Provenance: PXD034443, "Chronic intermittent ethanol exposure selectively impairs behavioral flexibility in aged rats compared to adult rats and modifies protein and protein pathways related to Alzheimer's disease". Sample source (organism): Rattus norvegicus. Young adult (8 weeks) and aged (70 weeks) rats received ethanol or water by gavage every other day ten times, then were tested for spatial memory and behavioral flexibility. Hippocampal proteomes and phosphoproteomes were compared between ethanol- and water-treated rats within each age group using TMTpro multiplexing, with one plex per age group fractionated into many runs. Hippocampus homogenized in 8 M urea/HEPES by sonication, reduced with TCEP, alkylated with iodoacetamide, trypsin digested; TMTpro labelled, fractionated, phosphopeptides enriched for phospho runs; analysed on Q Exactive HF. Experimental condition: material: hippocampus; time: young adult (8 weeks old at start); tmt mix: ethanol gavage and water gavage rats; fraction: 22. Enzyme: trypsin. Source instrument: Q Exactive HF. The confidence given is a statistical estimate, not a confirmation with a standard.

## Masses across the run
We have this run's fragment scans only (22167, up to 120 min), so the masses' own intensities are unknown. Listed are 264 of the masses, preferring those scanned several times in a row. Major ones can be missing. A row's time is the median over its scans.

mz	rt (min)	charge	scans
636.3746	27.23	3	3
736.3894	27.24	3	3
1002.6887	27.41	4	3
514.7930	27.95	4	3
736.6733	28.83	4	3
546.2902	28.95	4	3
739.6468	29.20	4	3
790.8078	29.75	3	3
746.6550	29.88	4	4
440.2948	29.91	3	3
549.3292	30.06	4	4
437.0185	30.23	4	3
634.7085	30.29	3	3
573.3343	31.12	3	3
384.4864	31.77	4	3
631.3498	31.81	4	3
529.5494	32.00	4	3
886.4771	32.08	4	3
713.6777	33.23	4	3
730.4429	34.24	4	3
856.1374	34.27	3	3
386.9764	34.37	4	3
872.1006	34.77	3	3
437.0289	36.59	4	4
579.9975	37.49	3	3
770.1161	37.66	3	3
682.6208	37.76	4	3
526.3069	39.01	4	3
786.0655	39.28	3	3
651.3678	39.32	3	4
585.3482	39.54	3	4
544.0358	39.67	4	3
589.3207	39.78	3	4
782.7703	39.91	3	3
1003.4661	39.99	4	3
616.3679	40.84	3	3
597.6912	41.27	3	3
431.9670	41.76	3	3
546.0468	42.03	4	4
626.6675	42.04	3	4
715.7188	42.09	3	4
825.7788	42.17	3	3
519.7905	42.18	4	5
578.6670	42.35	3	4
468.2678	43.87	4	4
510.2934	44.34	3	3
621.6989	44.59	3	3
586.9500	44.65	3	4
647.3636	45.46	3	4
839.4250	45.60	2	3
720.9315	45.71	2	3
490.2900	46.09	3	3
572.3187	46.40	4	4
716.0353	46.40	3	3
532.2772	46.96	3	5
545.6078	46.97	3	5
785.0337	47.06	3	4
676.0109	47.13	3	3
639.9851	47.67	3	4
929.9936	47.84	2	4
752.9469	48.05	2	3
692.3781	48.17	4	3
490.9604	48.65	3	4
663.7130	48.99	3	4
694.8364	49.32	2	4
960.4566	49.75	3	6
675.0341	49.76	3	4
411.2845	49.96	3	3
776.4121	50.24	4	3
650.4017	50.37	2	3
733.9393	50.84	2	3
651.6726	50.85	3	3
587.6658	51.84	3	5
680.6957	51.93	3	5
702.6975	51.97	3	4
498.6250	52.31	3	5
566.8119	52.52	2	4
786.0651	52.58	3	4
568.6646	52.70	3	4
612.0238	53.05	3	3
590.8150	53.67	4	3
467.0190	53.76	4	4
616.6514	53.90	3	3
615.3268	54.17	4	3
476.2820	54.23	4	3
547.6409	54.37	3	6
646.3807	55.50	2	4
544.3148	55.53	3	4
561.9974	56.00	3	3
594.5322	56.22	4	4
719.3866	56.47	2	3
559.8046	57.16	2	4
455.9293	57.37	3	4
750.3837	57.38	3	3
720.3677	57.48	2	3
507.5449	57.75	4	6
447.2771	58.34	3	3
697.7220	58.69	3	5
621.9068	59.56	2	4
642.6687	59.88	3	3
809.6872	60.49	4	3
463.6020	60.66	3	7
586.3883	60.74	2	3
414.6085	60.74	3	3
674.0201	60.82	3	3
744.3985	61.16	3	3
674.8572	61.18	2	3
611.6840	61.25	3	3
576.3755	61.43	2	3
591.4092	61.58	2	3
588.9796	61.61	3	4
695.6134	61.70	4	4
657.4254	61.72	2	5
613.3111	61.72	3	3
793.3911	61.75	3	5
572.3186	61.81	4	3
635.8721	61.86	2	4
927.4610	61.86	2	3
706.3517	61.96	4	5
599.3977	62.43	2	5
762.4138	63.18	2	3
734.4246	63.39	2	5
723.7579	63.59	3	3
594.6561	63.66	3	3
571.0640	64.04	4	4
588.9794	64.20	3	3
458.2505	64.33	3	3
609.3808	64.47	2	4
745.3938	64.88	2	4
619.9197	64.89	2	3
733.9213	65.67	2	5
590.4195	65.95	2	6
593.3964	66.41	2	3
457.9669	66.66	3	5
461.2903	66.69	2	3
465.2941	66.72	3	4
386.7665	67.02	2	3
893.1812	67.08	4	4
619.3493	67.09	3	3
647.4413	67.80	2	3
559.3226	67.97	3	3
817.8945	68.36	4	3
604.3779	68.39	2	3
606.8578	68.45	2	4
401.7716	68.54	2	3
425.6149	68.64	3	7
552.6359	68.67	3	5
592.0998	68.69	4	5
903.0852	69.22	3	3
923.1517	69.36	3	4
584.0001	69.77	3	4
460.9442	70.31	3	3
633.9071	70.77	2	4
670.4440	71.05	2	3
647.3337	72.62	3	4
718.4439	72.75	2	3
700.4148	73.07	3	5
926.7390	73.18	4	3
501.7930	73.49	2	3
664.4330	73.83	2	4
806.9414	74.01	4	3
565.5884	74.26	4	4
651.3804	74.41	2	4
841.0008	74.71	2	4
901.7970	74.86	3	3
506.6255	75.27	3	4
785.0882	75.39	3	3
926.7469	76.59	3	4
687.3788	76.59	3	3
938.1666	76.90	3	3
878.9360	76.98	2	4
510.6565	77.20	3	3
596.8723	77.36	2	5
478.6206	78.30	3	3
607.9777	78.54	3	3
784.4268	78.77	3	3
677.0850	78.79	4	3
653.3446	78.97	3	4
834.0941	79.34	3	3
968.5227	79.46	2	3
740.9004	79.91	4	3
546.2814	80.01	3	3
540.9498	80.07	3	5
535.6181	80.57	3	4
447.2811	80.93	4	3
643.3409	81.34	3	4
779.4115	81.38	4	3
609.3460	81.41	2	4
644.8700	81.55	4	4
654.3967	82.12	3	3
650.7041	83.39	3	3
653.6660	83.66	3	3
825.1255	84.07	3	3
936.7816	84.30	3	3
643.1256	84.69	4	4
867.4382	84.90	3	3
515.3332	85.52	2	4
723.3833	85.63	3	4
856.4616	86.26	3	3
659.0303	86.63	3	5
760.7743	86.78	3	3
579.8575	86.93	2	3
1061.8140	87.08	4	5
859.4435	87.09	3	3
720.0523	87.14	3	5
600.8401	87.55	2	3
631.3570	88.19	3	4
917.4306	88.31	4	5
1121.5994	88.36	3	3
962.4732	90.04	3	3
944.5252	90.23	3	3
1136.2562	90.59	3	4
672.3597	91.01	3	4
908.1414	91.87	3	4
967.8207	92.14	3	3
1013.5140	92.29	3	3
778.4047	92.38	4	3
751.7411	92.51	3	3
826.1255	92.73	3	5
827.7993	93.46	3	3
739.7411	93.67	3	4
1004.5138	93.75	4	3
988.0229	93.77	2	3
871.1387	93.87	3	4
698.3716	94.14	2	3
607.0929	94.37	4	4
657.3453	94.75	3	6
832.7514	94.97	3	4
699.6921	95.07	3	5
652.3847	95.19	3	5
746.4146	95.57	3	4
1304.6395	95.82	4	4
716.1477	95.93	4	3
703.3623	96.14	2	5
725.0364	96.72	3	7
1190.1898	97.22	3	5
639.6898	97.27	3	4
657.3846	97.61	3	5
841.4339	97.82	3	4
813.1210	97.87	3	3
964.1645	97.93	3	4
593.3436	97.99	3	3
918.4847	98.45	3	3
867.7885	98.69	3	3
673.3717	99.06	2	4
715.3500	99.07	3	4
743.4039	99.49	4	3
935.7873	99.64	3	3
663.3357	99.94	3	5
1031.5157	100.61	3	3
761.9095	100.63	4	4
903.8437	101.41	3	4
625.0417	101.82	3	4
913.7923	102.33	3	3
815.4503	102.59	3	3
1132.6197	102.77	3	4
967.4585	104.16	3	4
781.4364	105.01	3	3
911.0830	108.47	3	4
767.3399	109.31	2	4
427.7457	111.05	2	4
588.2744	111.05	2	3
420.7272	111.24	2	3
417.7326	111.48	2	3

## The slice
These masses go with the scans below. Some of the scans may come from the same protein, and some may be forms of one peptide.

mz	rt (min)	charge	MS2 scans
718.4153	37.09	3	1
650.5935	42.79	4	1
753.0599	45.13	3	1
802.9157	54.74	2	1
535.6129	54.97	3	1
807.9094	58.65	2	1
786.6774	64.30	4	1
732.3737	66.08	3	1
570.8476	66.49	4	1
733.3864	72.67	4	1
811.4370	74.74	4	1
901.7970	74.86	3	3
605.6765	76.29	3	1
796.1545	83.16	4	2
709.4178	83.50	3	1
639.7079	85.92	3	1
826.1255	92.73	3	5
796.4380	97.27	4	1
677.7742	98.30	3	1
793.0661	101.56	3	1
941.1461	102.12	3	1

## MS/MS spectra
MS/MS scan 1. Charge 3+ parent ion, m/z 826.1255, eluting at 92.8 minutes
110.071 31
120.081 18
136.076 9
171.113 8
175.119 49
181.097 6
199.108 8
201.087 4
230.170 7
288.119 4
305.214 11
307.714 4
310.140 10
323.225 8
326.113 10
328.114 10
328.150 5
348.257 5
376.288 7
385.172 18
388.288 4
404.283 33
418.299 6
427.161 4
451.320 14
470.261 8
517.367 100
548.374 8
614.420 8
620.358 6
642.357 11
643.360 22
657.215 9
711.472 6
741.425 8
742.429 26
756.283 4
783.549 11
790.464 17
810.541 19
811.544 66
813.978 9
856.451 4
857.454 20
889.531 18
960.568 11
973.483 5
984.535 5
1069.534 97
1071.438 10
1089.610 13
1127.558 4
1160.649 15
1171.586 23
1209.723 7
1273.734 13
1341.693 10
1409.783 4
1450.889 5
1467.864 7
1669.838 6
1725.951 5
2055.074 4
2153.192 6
Top candidate: (tmtpro)-VLPPVPTEGLTPDDVPALADR (high)
Protein: 1-acyl-sn-glycerol-3-phosphate acyltransferase (Agpat1, F7EQT9)
Fragment annotation: 175.119 y1; 181.097 y3^2; 288.119 int. TEG; 305.214 intact tag; 310.140 int. PTE-H2O; 328.114 int. PDD; 328.150 int. PTE; 376.288 a1; 385.172 int. PTEG; 404.283 b1; 517.367 b2; 614.420 b3; 642.357 y6; 711.472 b4; 741.425 y7; 810.541 b5; 856.451 y8; 2055.074 y20-H2O

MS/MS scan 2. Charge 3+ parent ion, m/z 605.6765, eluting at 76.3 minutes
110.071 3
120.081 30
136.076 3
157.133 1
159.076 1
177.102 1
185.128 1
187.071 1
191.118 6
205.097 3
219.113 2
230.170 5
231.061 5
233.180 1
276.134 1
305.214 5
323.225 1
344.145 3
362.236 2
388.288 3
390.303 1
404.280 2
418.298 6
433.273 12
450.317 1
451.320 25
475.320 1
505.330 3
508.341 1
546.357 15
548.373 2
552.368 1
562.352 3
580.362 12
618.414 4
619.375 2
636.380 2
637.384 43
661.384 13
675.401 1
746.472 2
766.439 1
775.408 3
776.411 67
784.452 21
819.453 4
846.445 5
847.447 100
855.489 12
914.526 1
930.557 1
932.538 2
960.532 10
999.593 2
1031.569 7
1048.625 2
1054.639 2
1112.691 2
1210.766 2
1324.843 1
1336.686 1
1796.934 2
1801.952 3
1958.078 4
Top candidate: (tmtpro)-GALDDAIAFGEK(tmtpro) (high)
Protein: Inactive tyrosine-protein kinase PEAK1 (Peak1, D4A563)
Fragment annotation: 120.081 imm(F); 157.133 int. AL-CO; 159.076 int. DA-CO; 177.102 int. FG-CO; 185.128 int. AL; 187.071 int. DA; 191.118 int. AF-CO; 205.097 int. FG; 219.113 int. AF; 231.061 int. DD; 276.134 int. AFG; 305.214 intact tag; 344.145 int. LDD; 362.236 b1; 433.273 b2; 451.320 y1; 546.357 b3; 562.352 y2-H2O; 580.362 y2; 619.375 y3-H2O; 637.384 y3; 661.384 b4; 766.439 y4-H2O; 776.411 b5; 784.452 y4; 819.453 a6; 847.447 b6; 855.489 y5; 932.538 a7; 960.532 b7; 1031.569 b8

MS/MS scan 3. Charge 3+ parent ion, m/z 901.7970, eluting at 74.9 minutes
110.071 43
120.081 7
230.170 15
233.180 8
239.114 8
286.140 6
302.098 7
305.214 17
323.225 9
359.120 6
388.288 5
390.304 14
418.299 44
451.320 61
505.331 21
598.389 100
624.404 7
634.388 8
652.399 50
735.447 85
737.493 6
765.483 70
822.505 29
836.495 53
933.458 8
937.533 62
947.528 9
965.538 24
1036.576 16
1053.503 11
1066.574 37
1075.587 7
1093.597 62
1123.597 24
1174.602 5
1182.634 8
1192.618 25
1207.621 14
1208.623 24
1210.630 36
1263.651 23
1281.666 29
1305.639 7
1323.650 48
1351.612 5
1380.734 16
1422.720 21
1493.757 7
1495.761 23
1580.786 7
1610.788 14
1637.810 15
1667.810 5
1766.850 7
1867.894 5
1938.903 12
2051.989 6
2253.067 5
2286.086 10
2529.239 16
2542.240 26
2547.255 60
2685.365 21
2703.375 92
Top candidate: (tmtpro)-ISFLGDEGSAVDN(deam)GAETHFK(tmtpro) (high)
Protein: Myotubularin-related protein 12 (Mtmr12, Q5FVM6)
Fragment annotation: 110.071 imm(H); 120.081 imm(F); 239.114 int. TH; 286.140 int. LGD; 302.098 int. GDE; 305.214 intact tag; 359.120 int. GDEG; 390.304 a1; 418.299 b1; 451.320 y1; 505.331 b2; 598.389 y2; 624.404 a3; 634.388 b3-H2O; 652.399 b3; 735.447 y3; 737.493 a4; 765.483 b4; 822.505 b5; 836.495 y4; 937.533 b6; 947.528 y5-H2O; 965.538 y5; 1036.576 y6; 1053.503 b18^2; 1066.574 b7; 1075.587 y7-H2O; 1093.597 y7; 1123.597 b8; 1182.634 a9; 1192.618 b9-H2O; 1208.623 y8; 1210.630 b9; 1263.651 b10-H2O; 1281.666 b10; 1305.639 y9-H2O; 1323.650 y9; 1380.734 b11; 1422.720 y10; 1493.757 y11; 1495.761 b12; 1580.786 y12; 1610.788 b13; 1637.810 y13; 1667.810 b14; 1766.850 y14; 1867.894 b16; 1938.903 y16; 2051.989 y17; 2253.067 b19; 2286.086 y19; 2703.375 parent

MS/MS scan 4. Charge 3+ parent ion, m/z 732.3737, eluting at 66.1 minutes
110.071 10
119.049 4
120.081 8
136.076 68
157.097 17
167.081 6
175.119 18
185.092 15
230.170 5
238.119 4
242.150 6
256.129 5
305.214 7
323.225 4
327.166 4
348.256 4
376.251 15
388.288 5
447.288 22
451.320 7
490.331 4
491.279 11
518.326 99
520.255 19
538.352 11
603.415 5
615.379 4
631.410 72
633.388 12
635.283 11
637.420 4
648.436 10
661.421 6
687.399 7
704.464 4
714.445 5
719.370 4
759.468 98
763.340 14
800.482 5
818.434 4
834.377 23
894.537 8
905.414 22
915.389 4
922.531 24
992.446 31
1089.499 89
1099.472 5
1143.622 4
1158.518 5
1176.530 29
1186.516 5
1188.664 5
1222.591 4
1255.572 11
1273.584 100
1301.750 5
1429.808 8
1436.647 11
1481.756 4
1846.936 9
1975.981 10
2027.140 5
Top candidate: (tmtpro)-AAALQYPSPSAAQDMVDR (high)
Protein: Breast cancer anti-estrogen resistance protein 1 (Bcar1, Q63767)
Fragment annotation: 136.076 imm(Y); 157.097 int. PS-CO; 167.081 int. PS-H2O; 175.119 y1; 185.092 int. PS; 238.119 int. PSA-H2O; 242.150 int. LQ; 256.129 int. PSA; 305.214 intact tag; 327.166 int. PSAA; 348.256 a1; 376.251 b1; 447.288 b2; 490.331 a3; 518.326 b3; 520.255 y4; 603.415 a4; 631.410 b4; 635.283 y5; 759.468 b5; 763.340 y6; 834.377 y7; 894.537 a6; 905.414 y8; 922.531 b6; 992.446 y9; 1089.499 y10; 1158.518 y11-H2O; 1176.530 y11; 1255.572 y12-H2O; 1273.584 y12; 1436.647 y13

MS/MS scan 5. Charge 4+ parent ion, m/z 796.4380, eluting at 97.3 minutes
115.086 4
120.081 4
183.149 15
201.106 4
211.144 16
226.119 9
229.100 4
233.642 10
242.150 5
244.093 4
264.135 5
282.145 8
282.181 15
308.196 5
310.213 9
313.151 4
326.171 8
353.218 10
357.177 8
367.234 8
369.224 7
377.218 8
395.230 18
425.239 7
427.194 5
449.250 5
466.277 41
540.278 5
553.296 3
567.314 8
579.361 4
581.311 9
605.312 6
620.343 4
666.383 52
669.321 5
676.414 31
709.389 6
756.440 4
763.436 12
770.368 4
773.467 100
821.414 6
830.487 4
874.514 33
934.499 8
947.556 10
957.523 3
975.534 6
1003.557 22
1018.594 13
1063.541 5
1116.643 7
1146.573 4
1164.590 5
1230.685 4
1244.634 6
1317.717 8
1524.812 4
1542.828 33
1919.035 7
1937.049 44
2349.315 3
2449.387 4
Top candidate: LQDPLVPIAAPMPPSIPQSNLETPPLPPPR (high)
Protein: Synaptojanin-1 (Synj1, Q62910)
Fragment annotation: 183.149 int. PL-CO; 201.106 int. PM-CO; 211.144 int. PL; 226.119 int. PQ; 229.100 int. PM; 233.642 y4^2; 242.150 b2; 244.093 int. QD; 264.135 int. PPS-H2O; 282.145 int. PPS; 282.181 int. PIA; 308.196 int. PPL; 310.213 int. PLV; 313.151 int. PQS; 326.171 int. DPL; 353.218 int. PIAA; 357.177 b3; 369.224 y3; 395.230 int. PPSI; 425.239 int. DPLV; 427.194 int. PQSN; 449.250 y4-NH3; 466.277 y4; 540.278 int. PQSNL; 567.314 b5; 579.361 y5; 581.311 int. PIAAPM; 620.343 int. PPSIPQ; 666.383 b6; 669.321 int. PQSNLE; 676.414 y6; 756.440 y7-NH3; 763.436 b7; 773.467 y7; 874.514 y8; 947.556 b9; 1003.557 y9; 1018.594 b10; 1116.643 y10; 1230.685 y11; 1317.717 y12; 1524.812 y14-H2O; 1542.828 y14; 1919.035 y18-H2O; 1937.049 y18

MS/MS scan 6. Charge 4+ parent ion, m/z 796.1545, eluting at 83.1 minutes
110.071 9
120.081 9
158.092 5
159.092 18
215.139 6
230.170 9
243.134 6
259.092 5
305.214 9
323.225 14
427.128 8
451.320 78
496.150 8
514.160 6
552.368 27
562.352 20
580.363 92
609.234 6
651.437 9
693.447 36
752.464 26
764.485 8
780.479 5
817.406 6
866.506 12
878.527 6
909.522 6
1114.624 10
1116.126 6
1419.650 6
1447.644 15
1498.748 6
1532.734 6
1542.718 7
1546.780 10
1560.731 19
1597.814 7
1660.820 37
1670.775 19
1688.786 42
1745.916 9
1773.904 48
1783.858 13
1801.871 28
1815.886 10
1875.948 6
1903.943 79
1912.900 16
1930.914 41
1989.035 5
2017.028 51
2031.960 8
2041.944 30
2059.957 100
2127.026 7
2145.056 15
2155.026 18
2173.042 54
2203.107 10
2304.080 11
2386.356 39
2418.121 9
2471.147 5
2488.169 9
Top candidate: (tmtpro)-EDSMVDNSQHLQIEELMNALEK(tmtpro) (high)
Protein: ELKS/RAB6-interacting/CAST family member 2 (Erc2, A0A8I6AK27)
Fragment annotation: 110.071 imm(H); 215.139 int. IE-CO; 243.134 int. IE; 259.092 int. EE; 305.214 intact tag; 451.320 y1; 562.352 y2-H2O; 580.363 y2; 693.447 y3; 764.485 y4; 878.527 y5; 1419.650 a10; 1447.644 b10; 1532.734 a11; 1542.718 b11-H2O; 1560.731 b11; 1670.775 b12-H2O; 1688.786 b12; 1783.858 b13-H2O; 1801.871 b13; 1912.900 b14-H2O; 1930.914 b14; 2031.960 a15; 2041.944 b15-H2O; 2059.957 b15; 2145.056 a16; 2155.026 b16-H2O; 2173.042 b16; 2304.080 b17; 2418.121 b18; 2471.147 b19-H2O

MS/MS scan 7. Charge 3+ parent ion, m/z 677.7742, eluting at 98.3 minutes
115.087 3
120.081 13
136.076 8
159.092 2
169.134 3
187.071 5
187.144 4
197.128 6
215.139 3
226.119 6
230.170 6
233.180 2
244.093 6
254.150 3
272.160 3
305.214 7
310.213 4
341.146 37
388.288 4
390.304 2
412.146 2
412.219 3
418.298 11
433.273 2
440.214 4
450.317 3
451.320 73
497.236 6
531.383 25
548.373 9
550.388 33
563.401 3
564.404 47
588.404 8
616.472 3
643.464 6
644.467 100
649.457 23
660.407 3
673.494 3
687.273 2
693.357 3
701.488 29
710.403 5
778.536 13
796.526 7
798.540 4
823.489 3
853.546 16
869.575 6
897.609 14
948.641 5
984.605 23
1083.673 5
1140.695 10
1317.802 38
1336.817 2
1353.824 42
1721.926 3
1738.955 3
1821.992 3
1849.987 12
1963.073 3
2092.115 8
Top candidate: (tmtpro)-IIIPQDVGLTILK(tmtpro) (high)
Protein: Heat shock 70 kDa protein 12A (Hspa12a, A0A8I6A691)
Fragment annotation: 187.144 int. LT-CO; 197.128 int. LT-H2O; 215.139 int. LT; 226.119 int. PQ; 244.093 int. QD; 254.150 int. GLT-H2O; 272.160 int. GLT; 305.214 intact tag; 341.146 int. PQD; 390.304 a1; 418.298 b1; 440.214 int. PQDV; 451.320 y1; 497.236 int. PQDVG; 531.383 b2; 564.404 y2; 616.472 a3; 644.467 b3; 778.536 y4; 869.575 b5; 948.641 y6; 984.605 b6; 1083.673 b7; 1140.695 b8; 1336.817 b10-H2O

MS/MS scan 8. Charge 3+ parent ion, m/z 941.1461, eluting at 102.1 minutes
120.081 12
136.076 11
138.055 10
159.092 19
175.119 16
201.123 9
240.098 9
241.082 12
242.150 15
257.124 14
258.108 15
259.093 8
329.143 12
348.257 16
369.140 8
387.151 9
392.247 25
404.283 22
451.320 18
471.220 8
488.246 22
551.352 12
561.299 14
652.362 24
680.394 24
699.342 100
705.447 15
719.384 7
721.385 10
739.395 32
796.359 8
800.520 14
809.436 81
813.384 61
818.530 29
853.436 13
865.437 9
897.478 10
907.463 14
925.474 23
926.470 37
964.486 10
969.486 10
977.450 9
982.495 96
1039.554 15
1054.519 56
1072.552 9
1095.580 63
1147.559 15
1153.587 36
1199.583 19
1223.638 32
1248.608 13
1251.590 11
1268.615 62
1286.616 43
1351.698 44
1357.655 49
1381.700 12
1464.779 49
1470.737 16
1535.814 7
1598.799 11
Top candidate: (tmtpro)-SPYSWGLQQLASC(cam)LLNPNPSER (high)
Protein: Inactive tyrosine-protein kinase PEAK1 (Peak1, D4A563)
Fragment annotation: 136.076 imm(Y); 159.092 imm(W); 175.119 y1; 242.150 int. LQ; 257.124 int. QQ; 392.247 b1; 471.220 y4-NH3; 488.246 y4; 652.362 b3; 699.342 y6; 721.385 b4-H2O; 739.395 b4; 796.359 y7-NH3; 813.384 y7; 897.478 a5; 907.463 b5-H2O; 925.474 b5; 926.470 y8; 964.486 b6-H2O; 982.495 b6; 1039.554 y9; 1095.580 b7; 1199.583 y10; 1223.638 b8; 1268.615 y11-H2O; 1286.616 y11; 1351.698 b9; 1357.655 y12; 1464.779 b10; 1470.737 y13; 1535.814 b11; 1598.799 y14

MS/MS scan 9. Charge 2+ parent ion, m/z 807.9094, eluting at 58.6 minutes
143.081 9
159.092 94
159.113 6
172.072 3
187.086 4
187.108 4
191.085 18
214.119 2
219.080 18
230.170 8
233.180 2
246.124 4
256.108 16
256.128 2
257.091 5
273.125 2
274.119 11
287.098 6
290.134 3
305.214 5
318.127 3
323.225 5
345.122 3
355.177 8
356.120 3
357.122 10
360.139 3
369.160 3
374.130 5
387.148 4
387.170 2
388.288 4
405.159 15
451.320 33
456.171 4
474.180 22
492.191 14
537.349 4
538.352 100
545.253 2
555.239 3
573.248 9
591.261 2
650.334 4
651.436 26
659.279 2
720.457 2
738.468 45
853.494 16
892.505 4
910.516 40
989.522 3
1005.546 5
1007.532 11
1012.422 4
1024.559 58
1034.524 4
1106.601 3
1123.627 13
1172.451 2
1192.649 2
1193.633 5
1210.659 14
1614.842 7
Top candidate: SMWSVNGDSISK(tmtpro) (high)
Protein: Synaptojanin-1 (Synj1, Q62910)
Fragment annotation: 159.092 imm(W); 159.113 int. SV-CO; 172.072 int. NG; 187.108 int. SV; 191.085 a2; 214.119 int. VN; 219.080 b2; 246.124 int. WS-CO; 256.108 int. WS-H2O; 274.119 int. WS; 287.098 int. NGD; 290.134 int. MW-CO; 305.214 intact tag; 318.127 int. MW; 374.130 int. NGDS; 387.148 b3-H2O; 405.159 b3; 451.320 y1; 474.180 b4-H2O; 492.191 b4; 538.352 y2; 573.248 b5-H2O; 591.261 b5; 651.436 y3; 720.457 y4-H2O; 738.468 y4; 853.494 y5; 892.505 y6-H2O; 910.516 y6; 1007.532 y7-NH3; 1024.559 y7; 1106.601 y8-NH3; 1123.627 y8; 1192.649 y9-H2O; 1193.633 y9-NH3; 1210.659 y9

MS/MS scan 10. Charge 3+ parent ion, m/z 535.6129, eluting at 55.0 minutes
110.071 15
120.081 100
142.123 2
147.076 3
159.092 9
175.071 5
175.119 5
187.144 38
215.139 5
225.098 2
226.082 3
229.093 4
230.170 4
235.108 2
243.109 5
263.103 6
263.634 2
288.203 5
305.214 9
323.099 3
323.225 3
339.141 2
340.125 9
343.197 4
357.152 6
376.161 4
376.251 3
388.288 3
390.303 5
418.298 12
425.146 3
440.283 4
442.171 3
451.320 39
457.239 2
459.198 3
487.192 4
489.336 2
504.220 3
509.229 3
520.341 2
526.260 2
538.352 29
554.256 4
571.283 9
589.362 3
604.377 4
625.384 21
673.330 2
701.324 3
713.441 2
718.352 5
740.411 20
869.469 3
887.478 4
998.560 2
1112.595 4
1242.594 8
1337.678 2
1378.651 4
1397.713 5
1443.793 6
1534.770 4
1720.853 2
Top candidate: TIQNNFFDSSK(tmtpro) (high)
Protein: Synaptojanin-1 (Synj1, Q62910)
Fragment annotation: 120.081 imm(F); 147.076 int. SS-CO; 175.071 int. SS; 187.144 a2; 215.139 b2; 229.093 int. NN; 235.108 int. FD-CO; 243.109 int. QN; 263.103 int. FD; 305.214 intact tag; 343.197 b3; 357.152 int. QNN; 376.161 int. NNF; 451.320 y1; 457.239 b4; 504.220 int. QNNF; 520.341 y2-H2O; 538.352 y2; 554.256 b5-NH3; 571.283 b5; 625.384 y3; 701.324 b6-NH3; 718.352 b6; 740.411 y4; 869.469 y5-H2O; 887.478 y5

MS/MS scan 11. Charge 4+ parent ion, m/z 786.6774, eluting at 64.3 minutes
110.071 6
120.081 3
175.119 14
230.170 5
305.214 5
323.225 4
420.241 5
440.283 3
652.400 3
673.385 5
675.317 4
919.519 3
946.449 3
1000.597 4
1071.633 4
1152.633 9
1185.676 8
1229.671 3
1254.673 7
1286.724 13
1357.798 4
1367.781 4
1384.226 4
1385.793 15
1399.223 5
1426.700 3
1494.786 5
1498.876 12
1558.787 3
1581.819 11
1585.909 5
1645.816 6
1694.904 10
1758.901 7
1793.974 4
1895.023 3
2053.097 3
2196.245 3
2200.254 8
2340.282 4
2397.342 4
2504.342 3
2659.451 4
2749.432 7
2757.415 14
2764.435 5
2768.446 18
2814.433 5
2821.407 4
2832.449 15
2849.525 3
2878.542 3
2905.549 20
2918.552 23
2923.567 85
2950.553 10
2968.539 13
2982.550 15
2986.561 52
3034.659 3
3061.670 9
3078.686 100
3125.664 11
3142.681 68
Top candidate: none found

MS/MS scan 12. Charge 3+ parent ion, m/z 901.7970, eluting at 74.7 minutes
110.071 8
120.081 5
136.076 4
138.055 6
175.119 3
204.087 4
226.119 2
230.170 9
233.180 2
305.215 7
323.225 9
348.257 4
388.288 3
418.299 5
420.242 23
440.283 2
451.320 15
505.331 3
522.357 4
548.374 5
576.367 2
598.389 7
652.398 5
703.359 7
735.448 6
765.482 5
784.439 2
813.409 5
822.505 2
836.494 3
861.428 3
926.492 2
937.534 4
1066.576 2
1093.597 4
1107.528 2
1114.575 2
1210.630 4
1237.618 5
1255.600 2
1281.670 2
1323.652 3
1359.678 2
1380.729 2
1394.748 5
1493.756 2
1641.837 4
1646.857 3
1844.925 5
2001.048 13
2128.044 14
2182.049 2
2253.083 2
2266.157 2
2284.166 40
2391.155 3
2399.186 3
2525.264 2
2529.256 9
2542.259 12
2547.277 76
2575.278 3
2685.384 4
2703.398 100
Same precursor as scan 3 and at about the same time. The peaks in common include scan 3's b19, y1, y2, y3, y4, y7, y9 and y11.
Top candidate: (tmtpro)-ISFLGDEGSAVDN(deam)GAETHFK(tmtpro) (fairly high)
Protein: Myotubularin-related protein 12 (Mtmr12, Q5FVM6)
Fragment annotation: 110.071 imm(H); 120.081 imm(F); 305.215 intact tag; 418.299 b1; 451.320 y1; 505.331 b2; 598.389 y2; 652.398 b3; 735.448 y3; 765.482 b4; 822.505 b5; 836.494 y4; 937.534 b6; 1066.576 b7; 1093.597 y7; 1210.630 b9; 1281.670 b10; 1323.652 y9; 1380.729 b11; 1493.756 y11; 2253.083 b19

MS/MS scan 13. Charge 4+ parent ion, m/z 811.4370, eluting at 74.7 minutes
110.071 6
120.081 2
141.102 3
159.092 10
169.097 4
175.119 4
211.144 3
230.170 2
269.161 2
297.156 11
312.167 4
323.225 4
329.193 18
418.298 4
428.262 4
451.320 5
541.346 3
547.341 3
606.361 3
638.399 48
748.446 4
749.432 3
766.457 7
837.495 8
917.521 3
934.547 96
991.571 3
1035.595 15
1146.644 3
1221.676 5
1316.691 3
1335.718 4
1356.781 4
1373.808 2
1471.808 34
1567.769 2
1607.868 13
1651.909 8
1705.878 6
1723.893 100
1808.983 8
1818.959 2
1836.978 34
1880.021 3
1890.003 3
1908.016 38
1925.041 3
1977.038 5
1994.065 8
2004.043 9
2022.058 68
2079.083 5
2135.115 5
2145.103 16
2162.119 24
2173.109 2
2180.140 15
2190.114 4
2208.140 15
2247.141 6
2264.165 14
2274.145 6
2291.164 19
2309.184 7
Top candidate: (tmtpro)-LEQEVSRPIDHDLANWTPAQPLVPGR (high)
Protein: Breast cancer anti-estrogen resistance protein 1 (Bcar1, Q63767)
Fragment annotation: 110.071 imm(H); 141.102 int. PA-CO; 159.092 imm(W); 169.097 int. PA; 175.119 y1; 211.144 int. PI; 297.156 int. PAQ; 312.167 y3-NH3; 329.193 y3; 418.298 b1; 428.262 y4; 541.346 y5; 547.341 b2; 606.361 int. PAQPLV; 638.399 y6; 749.432 y7-NH3; 766.457 y7; 837.495 y8; 917.521 y9-NH3; 934.547 y9; 1035.595 y10; 1146.644 b7; 1221.676 y11; 1335.718 y12; 1356.781 b9; 1471.808 b10; 1705.878 b12-H2O; 1723.893 b12; 1808.983 a13; 1818.959 b13-H2O; 1836.978 b13; 1880.021 a14; 1890.003 b14-H2O; 1908.016 b14; 1994.065 a15; 2004.043 b15-H2O; 2022.058 b15; 2079.083 y19-H2O; 2180.140 a16; 2190.114 b16-H2O; 2208.140 b16; 2291.164 b17-H2O; 2309.184 b17

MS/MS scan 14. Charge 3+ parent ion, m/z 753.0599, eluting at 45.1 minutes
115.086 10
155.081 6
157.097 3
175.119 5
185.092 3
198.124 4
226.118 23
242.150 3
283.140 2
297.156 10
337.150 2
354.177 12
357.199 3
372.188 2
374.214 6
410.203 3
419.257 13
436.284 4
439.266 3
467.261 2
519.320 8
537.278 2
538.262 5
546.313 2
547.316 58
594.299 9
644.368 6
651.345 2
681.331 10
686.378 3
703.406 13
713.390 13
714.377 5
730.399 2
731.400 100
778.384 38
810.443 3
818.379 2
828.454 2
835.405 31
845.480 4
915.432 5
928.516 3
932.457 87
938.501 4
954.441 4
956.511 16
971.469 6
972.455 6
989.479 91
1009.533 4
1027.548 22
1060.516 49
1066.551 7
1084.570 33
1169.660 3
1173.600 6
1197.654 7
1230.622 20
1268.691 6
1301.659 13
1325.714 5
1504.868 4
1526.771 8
Top candidate: (tmtpro)-NQPSPQAGLAGPGPSGYGAAR (high)
Protein: Synaptojanin-1 (Synj1, Q62910)
Fragment annotation: 155.081 int. GP; 157.097 int. PS-CO; 175.119 y1; 185.092 int. PS; 198.124 int. QP-CO; 226.118 int. QP; 242.150 int. AGL; 283.140 int. AGPG; 297.156 int. PQA; 354.177 int. PQAG; 374.214 y4; 410.203 int. QPSP; 419.257 b1; 467.261 int. PQAGL; 519.320 a2; 537.278 y5; 538.262 int. PSPQAG; 547.316 b2; 594.299 y6; 644.368 b3; 681.331 y7; 703.406 a4; 713.390 b4-H2O; 714.377 b4-NH3; 731.400 b4; 778.384 y8; 810.443 b5-H2O; 818.379 y9-NH3; 828.454 b5; 835.405 y9; 915.432 y10-NH3; 928.516 a6; 932.457 y10; 938.501 b6-H2O; 956.511 b6; 971.469 y11-H2O; 972.455 y11-NH3; 989.479 y11; 1009.533 b7-H2O; 1027.548 b7; 1060.516 y12; 1066.551 b8-H2O; 1084.570 b8; 1169.660 a9; 1173.600 y13; 1197.654 b9; 1230.622 y14; 1268.691 b10; 1301.659 y15; 1325.714 b11; 1526.771 y17

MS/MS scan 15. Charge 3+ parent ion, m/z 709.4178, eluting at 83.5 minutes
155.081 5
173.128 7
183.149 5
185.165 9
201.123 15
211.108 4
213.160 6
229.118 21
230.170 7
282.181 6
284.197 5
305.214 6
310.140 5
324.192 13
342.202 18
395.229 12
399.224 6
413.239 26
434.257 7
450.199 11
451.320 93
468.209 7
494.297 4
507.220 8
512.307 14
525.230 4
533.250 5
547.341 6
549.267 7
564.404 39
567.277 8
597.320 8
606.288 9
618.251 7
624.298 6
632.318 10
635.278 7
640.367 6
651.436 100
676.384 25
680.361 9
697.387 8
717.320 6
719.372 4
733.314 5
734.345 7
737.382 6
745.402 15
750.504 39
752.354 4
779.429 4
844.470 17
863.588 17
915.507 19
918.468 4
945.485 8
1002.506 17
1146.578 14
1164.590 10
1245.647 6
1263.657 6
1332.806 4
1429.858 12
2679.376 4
Top candidate: EVIAVQGPPDGTVLVSIK(tmtpro) (high)
Protein: Synaptojanin-1 (Synj1, Q62910)
Fragment annotation: 155.081 int. GP; 185.165 int. VI-CO; 201.123 a2; 211.108 b2-H2O; 213.160 int. VI; 229.118 b2; 284.197 int. VIA; 305.214 intact tag; 310.140 int. PPD; 324.192 b3-H2O; 342.202 b3; 395.229 b4-H2O; 413.239 b4; 451.320 y1; 468.209 int. PPDGT; 494.297 b5-H2O; 512.307 b5; 564.404 y2; 567.277 int. PPDGTV; 640.367 b6; 651.436 y3; 680.361 b7-NH3; 697.387 b7; 750.504 y4; 863.588 y5; 1146.578 b12-H2O; 1164.590 b12; 1245.647 b13-H2O; 1263.657 b13; 1332.806 y10; 1429.858 y11

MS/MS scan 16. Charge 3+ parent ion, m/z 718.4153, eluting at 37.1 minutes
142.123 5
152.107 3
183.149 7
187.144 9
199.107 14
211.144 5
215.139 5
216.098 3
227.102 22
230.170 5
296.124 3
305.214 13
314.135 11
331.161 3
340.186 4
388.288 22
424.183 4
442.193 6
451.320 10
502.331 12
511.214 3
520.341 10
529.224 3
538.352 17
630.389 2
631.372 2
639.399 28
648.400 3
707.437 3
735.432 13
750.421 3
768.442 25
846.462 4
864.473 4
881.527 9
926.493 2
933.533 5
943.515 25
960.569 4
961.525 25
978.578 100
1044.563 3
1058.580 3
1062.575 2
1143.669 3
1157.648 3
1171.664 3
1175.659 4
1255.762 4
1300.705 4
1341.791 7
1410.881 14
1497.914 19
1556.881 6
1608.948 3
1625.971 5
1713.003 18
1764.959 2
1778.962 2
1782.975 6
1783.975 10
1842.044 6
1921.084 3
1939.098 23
Top candidate: LTPESQSK(tmtpro)PLETSK(tmtpro) (high)
Protein: Synaptojanin-1 (Synj1, Q62910)
Fragment annotation: 183.149 int. PL-CO; 187.144 a2; 199.107 int. TP; 211.144 int. PL; 215.139 b2; 216.098 int. SQ; 227.102 int. PE; 296.124 int. PES-H2O; 305.214 intact tag; 314.135 int. PES; 340.186 int. PLE; 442.193 int. PESQ; 451.320 y1; 520.341 y2-H2O; 529.224 int. PESQS; 538.352 y2; 630.389 int. QSK(tmtpro)-H2O; 639.399 y3; 648.400 int. QSK(tmtpro); 735.432 int. SQSK(tmtpro); 768.442 y4; 881.527 y5; 960.569 y6-H2O; 961.525 int. PESQSK(tmtpro); 978.578 y6; 1157.648 b8-H2O; 1175.659 b8; 1410.881 y7; 1497.914 y8; 1608.948 y9-NH3; 1625.971 y9; 1713.003 y10; 1842.044 y11; 1921.084 y12-H2O; 1939.098 y12

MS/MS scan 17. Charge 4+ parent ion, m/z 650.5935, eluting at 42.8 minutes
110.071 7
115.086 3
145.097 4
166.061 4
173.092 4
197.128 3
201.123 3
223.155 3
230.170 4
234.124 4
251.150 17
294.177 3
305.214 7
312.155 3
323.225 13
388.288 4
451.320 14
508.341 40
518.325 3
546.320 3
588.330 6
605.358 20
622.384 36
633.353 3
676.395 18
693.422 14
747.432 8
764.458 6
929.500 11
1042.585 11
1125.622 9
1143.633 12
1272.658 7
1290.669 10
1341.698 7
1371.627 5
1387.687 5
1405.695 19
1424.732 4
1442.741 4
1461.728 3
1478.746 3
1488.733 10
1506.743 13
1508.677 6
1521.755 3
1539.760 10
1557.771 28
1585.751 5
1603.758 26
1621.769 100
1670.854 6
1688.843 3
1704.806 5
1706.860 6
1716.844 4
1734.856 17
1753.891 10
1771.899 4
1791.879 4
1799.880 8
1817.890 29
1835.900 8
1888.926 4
Top candidate: (tmtpro)-LHTTGDLTM(ox)DTDLTAANGK(tmtpro) (high)
Protein: Heat shock 70 kDa protein 12A (Hspa12a, A0A8I6A691)
Fragment annotation: 110.071 imm(H); 145.097 int. TA-CO; 173.092 int. TA; 305.214 intact tag; 451.320 y1; 508.341 y2; 605.358 y3-NH3; 622.384 y3; 676.395 y4-NH3; 693.422 y4; 747.432 y5-NH3; 764.458 y5; 929.500 b6; 1042.585 b7; 1125.622 b8-H2O; 1143.633 b8; 1272.658 b9-H2O; 1290.669 b9; 1341.698 b10-CH4SO; 1387.687 b10-H2O; 1405.695 b10; 1442.741 b11-CH4SO; 1478.746 a11; 1488.733 b11-H2O; 1506.743 b11; 1539.760 y12-H2O; 1557.771 y12; 1603.758 b12-H2O; 1621.769 b12; 1670.854 y13; 1706.860 a13; 1716.844 b13-H2O; 1734.856 b13; 1771.899 b14-CH4SO; 1817.890 b14-H2O; 1835.900 b14; 1888.926 b15-H2O

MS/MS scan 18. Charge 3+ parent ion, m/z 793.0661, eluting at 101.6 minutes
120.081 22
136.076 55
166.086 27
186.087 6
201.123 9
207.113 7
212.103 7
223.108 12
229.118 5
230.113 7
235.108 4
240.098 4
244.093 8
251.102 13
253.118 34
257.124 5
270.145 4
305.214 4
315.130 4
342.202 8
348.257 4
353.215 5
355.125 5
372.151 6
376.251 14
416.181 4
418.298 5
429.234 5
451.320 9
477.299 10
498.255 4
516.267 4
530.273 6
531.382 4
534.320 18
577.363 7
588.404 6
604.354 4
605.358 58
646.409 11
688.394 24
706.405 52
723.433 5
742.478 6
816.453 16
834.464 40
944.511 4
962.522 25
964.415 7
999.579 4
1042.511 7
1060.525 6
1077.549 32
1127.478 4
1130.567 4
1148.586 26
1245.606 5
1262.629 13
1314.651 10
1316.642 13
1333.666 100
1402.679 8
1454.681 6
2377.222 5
Top candidate: (tmtpro)-ATGATQQDANASSLLDIYSF (high)
Protein: Nucleolar and coiled-body phosphoprotein 1 (Nolc1, P41777)
Fragment annotation: 120.081 imm(F); 136.076 imm(Y); 166.086 y1; 186.087 int. AN; 201.123 int. SL; 212.103 int. TQ-H2O; 223.108 int. YS-CO; 229.118 int. LD; 230.113 int. TQ; 235.108 y2-H2O; 244.093 int. QD; 251.102 int. YS; 253.118 y2; 257.124 int. QQ; 305.214 intact tag; 315.130 int. QDA; 342.202 int. LLD; 348.257 a1; 372.151 int. QQD; 376.251 b1; 416.181 y3; 429.234 int. SLLD; 477.299 b2; 534.320 b3; 577.363 a4; 605.358 b4; 688.394 b5-H2O; 706.405 b5; 816.453 b6-H2O; 834.464 b6; 944.511 b7-H2O; 962.522 b7; 1060.525 b8-NH3; 1077.549 b8; 1130.567 b9-H2O; 1148.586 b9; 1245.606 b10-NH3; 1262.629 b10; 1316.642 b11-NH3; 1333.666 b11; 1402.679 b12-H2O

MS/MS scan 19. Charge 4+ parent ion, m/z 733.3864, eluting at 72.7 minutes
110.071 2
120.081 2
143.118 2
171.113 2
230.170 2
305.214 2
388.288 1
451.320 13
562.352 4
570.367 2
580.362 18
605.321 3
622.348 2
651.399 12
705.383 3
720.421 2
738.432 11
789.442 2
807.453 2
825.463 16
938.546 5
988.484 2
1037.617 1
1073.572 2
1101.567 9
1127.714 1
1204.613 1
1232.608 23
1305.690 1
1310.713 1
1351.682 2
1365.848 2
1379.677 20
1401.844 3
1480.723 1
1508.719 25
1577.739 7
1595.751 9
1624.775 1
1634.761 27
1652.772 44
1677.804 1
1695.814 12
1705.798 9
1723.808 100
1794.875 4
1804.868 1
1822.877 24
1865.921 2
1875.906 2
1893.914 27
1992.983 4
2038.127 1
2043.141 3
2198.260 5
Top candidate: HK(tmtpro)EEC(cam)LMFESGAVAVLSSAEK(tmtpro) (high)
Protein: Synaptojanin-1 (Synj1, Q62910)
Fragment annotation: 110.071 imm(H); 120.081 imm(F); 143.118 int. AV-CO; 171.113 int. AV; 305.214 intact tag; 451.320 y1; 562.352 y2-H2O; 570.367 b2; 580.362 y2; 651.399 y3; 720.421 y4-H2O; 738.432 y4; 807.453 y5-H2O; 825.463 y5; 938.546 y6; 988.484 b5; 1037.617 y7; 1073.572 a6; 1101.567 b6; 1204.613 a7; 1232.608 b7; 1351.682 a8; 1379.677 b8; 1480.723 a9; 1508.719 b9; 1577.739 b10-H2O; 1595.751 b10; 1624.775 a11; 1634.761 b11-H2O; 1652.772 b11; 1695.814 a12; 1705.798 b12-H2O; 1723.808 b12; 1794.875 a13; 1804.868 b13-H2O; 1822.877 b13; 1865.921 a14; 1875.906 b14-H2O; 1893.914 b14; 1992.983 b15

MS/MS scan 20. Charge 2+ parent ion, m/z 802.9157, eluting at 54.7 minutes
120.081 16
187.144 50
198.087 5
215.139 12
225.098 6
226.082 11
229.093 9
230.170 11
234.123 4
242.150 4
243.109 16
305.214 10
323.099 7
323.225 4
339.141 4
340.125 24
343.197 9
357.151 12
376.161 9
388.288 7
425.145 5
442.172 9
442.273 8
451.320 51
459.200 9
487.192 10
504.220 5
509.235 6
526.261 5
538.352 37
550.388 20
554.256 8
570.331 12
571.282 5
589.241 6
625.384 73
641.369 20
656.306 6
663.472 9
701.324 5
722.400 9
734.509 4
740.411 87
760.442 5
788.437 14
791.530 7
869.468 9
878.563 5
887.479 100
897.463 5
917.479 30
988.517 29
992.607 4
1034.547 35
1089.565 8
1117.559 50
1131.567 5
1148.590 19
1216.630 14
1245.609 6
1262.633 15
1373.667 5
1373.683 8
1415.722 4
The same neutral mass as scan 10, at another charge and at about the same time. Shared peaks include that scan's b2, b3, b5, y1, y2, y3, y4 and y5.
Top candidate: TIQNNFFDSSK(tmtpro) (high)
Protein: Synaptojanin-1 (Synj1, Q62910)
Fragment annotation: 120.081 imm(F); 187.144 a2; 215.139 b2; 229.093 int. NN; 242.150 int. IQ; 243.109 int. QN; 305.214 intact tag; 343.197 b3; 357.151 int. QNN; 376.161 int. NNF; 451.320 y1; 504.220 int. QNNF; 538.352 y2; 554.256 b5-NH3; 571.282 b5; 625.384 y3; 701.324 b6-NH3; 722.400 y4-H2O; 740.411 y4; 869.468 y5-H2O; 887.479 y5; 1034.547 y6; 1131.567 y7-NH3; 1148.590 y7; 1245.609 y8-NH3; 1262.633 y8; 1373.667 y9-NH3

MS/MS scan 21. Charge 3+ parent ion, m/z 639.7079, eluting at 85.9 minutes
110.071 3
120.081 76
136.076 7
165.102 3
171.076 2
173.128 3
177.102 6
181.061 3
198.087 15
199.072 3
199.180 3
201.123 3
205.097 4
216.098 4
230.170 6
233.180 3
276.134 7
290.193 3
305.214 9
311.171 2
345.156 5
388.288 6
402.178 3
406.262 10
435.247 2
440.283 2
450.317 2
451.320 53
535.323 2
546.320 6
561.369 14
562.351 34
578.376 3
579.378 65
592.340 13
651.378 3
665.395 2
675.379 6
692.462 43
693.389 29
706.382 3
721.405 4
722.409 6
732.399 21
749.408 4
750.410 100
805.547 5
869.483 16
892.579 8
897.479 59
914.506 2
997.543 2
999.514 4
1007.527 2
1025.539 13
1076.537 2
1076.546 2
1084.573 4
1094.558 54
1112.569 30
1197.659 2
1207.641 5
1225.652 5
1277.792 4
Top candidate: (tmtpro)-TWTGFQSLIQK(tmtpro) (high)
Protein: Myotubularin-related protein 12 (Mtmr12, Q5FVM6)
Fragment annotation: 120.081 imm(F); 173.128 int. SL-CO; 177.102 int. GF-CO; 198.087 int. QS-H2O; 201.123 int. SL; 205.097 int. GF; 216.098 int. QS; 276.134 int. FQ; 290.193 y2^2; 305.214 intact tag; 345.156 int. WTG; 406.262 b1; 451.320 y1; 561.369 y2-H2O; 562.351 y2-NH3; 579.378 y2; 592.340 b2; 665.395 a3; 675.379 b3-H2O; 692.462 y3; 693.389 b3; 732.399 b4-H2O; 750.410 b4; 805.547 y4; 869.483 a5; 892.579 y5; 897.479 b5; 997.543 a6; 1007.527 b6-H2O; 1025.539 b6; 1084.573 a7; 1094.558 b7-H2O; 1112.569 b7; 1197.659 a8; 1207.641 b8-H2O; 1225.652 b8

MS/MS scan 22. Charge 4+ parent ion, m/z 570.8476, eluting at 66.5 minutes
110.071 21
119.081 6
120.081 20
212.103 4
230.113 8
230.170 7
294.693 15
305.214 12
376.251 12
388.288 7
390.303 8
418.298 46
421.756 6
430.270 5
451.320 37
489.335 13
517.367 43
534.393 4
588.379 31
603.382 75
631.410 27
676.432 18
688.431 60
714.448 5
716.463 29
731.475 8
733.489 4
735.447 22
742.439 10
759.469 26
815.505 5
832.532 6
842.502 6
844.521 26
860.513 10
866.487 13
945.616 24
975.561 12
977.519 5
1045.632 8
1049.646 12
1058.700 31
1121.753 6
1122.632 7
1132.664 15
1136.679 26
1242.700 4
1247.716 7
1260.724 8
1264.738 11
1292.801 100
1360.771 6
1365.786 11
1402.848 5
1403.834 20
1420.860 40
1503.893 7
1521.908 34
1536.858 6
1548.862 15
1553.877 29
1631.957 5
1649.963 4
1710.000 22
Top candidate: (tmtpro)-LVNGATQSFIIRPQK(tmtpro) (high)
Protein: Focal adhesion kinase 1 (Ptk2, O35346)
Fragment annotation: 120.081 imm(F); 212.103 int. TQ-H2O; 230.113 int. TQ; 305.214 intact tag; 390.303 a1; 418.298 b1; 451.320 y1; 517.367 b2; 603.382 y7^2; 631.410 b3; 676.432 y3; 688.431 b4; 731.475 a5; 742.439 b5-NH3; 759.469 b5; 815.505 y4-NH3; 832.532 y4; 842.502 b6-H2O; 860.513 b6; 945.616 y5; 1058.700 y6; 1292.801 y8; 1402.848 y9-H2O; 1403.834 y9-NH3; 1420.860 y9; 1503.893 y10-H2O; 1521.908 y10; 1631.957 y12-H2O; 1649.963 y12
Likely also present: (tmtpro)-AINLQMFHK(tmtpro) (3+, m/z 570.67): 489.335 b2; 588.379 y2; 716.463 b4; 735.447 y3; 844.521 b5; 866.487 y4; 975.561 b6; 1122.632 b7

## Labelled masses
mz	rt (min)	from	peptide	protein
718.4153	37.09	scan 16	LTPESQSK(tmtpro)PLETSK(tmtpro)	Synj1
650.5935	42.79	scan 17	(tmtpro)-LHTTGDLTM(ox)DTDLTAANGK(tmtpro)	Hspa12a
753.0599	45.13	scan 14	(tmtpro)-NQPSPQAGLAGPGPSGYGAAR	Synj1
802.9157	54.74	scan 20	TIQNNFFDSSK(tmtpro)	Synj1
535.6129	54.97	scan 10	TIQNNFFDSSK(tmtpro)	Synj1
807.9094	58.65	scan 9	SMWSVNGDSISK(tmtpro)	Synj1
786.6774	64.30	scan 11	unknown	-
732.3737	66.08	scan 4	(tmtpro)-AAALQYPSPSAAQDMVDR	Bcar1
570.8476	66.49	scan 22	(tmtpro)-LVNGATQSFIIRPQK(tmtpro)	Ptk2
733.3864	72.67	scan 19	HK(tmtpro)EEC(cam)LMFESGAVAVLSSAEK(tmtpro)	Synj1
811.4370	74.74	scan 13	(tmtpro)-LEQEVSRPIDHDLANWTPAQPLVPGR	Bcar1
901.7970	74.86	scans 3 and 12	(tmtpro)-ISFLGDEGSAVDN(deam)GAETHFK(tmtpro)	Mtmr12
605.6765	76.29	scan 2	(tmtpro)-GALDDAIAFGEK(tmtpro)	Peak1
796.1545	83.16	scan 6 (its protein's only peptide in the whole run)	(tmtpro)-EDSMVDNSQHLQIEELMNALEK(tmtpro)	Erc2 (rests on one peptide)
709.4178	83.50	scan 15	EVIAVQGPPDGTVLVSIK(tmtpro)	Synj1
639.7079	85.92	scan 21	(tmtpro)-TWTGFQSLIQK(tmtpro)	Mtmr12
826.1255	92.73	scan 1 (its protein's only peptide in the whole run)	(tmtpro)-VLPPVPTEGLTPDDVPALADR	Agpat1 (rests on one peptide)
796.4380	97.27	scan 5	LQDPLVPIAAPMPPSIPQSNLETPPLPPPR	Synj1
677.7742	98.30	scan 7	(tmtpro)-IIIPQDVGLTILK(tmtpro)	Hspa12a
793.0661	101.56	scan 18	(tmtpro)-ATGATQQDANASSLLDIYSF	Nolc1
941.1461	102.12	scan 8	(tmtpro)-SPYSWGLQQLASC(cam)LLNPNPSER	Peak1

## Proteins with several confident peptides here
- Scans 2 and 8: 2 peptides of Inactive tyrosine-protein kinase PEAK1 (Peak1, D4A563). These scans cover residues 1116-1127 and 1619-1640 of its 1733 residues.
- Scans 3, 12 and 21: 2 peptides of Myotubularin-related protein 12 (Mtmr12, Q5FVM6). These scans cover residues 83-102 and 416-426 of its 748 residues.
- Scans 4 and 13: 2 peptides of Breast cancer anti-estrogen resistance protein 1 (Bcar1, Q63767). These scans cover residues 805-830 and 930-947 of its 968 residues.
- Scans 5, 9, 10, 14, 15, 16, 19 and 20: 7 peptides of Synaptojanin-1 (Synj1, Q62910). These scans cover residues 26-46, 427-438, 462-472, 884-901, 1172-1192, 1216-1229 and 1257-1286 of its 1574 residues.
- Scans 7 and 17: 2 peptides of Heat shock 70 kDa protein 12A (Hspa12a, A0A8I6A691). These scans cover residues 159-177 and 520-532 of its 691 residues.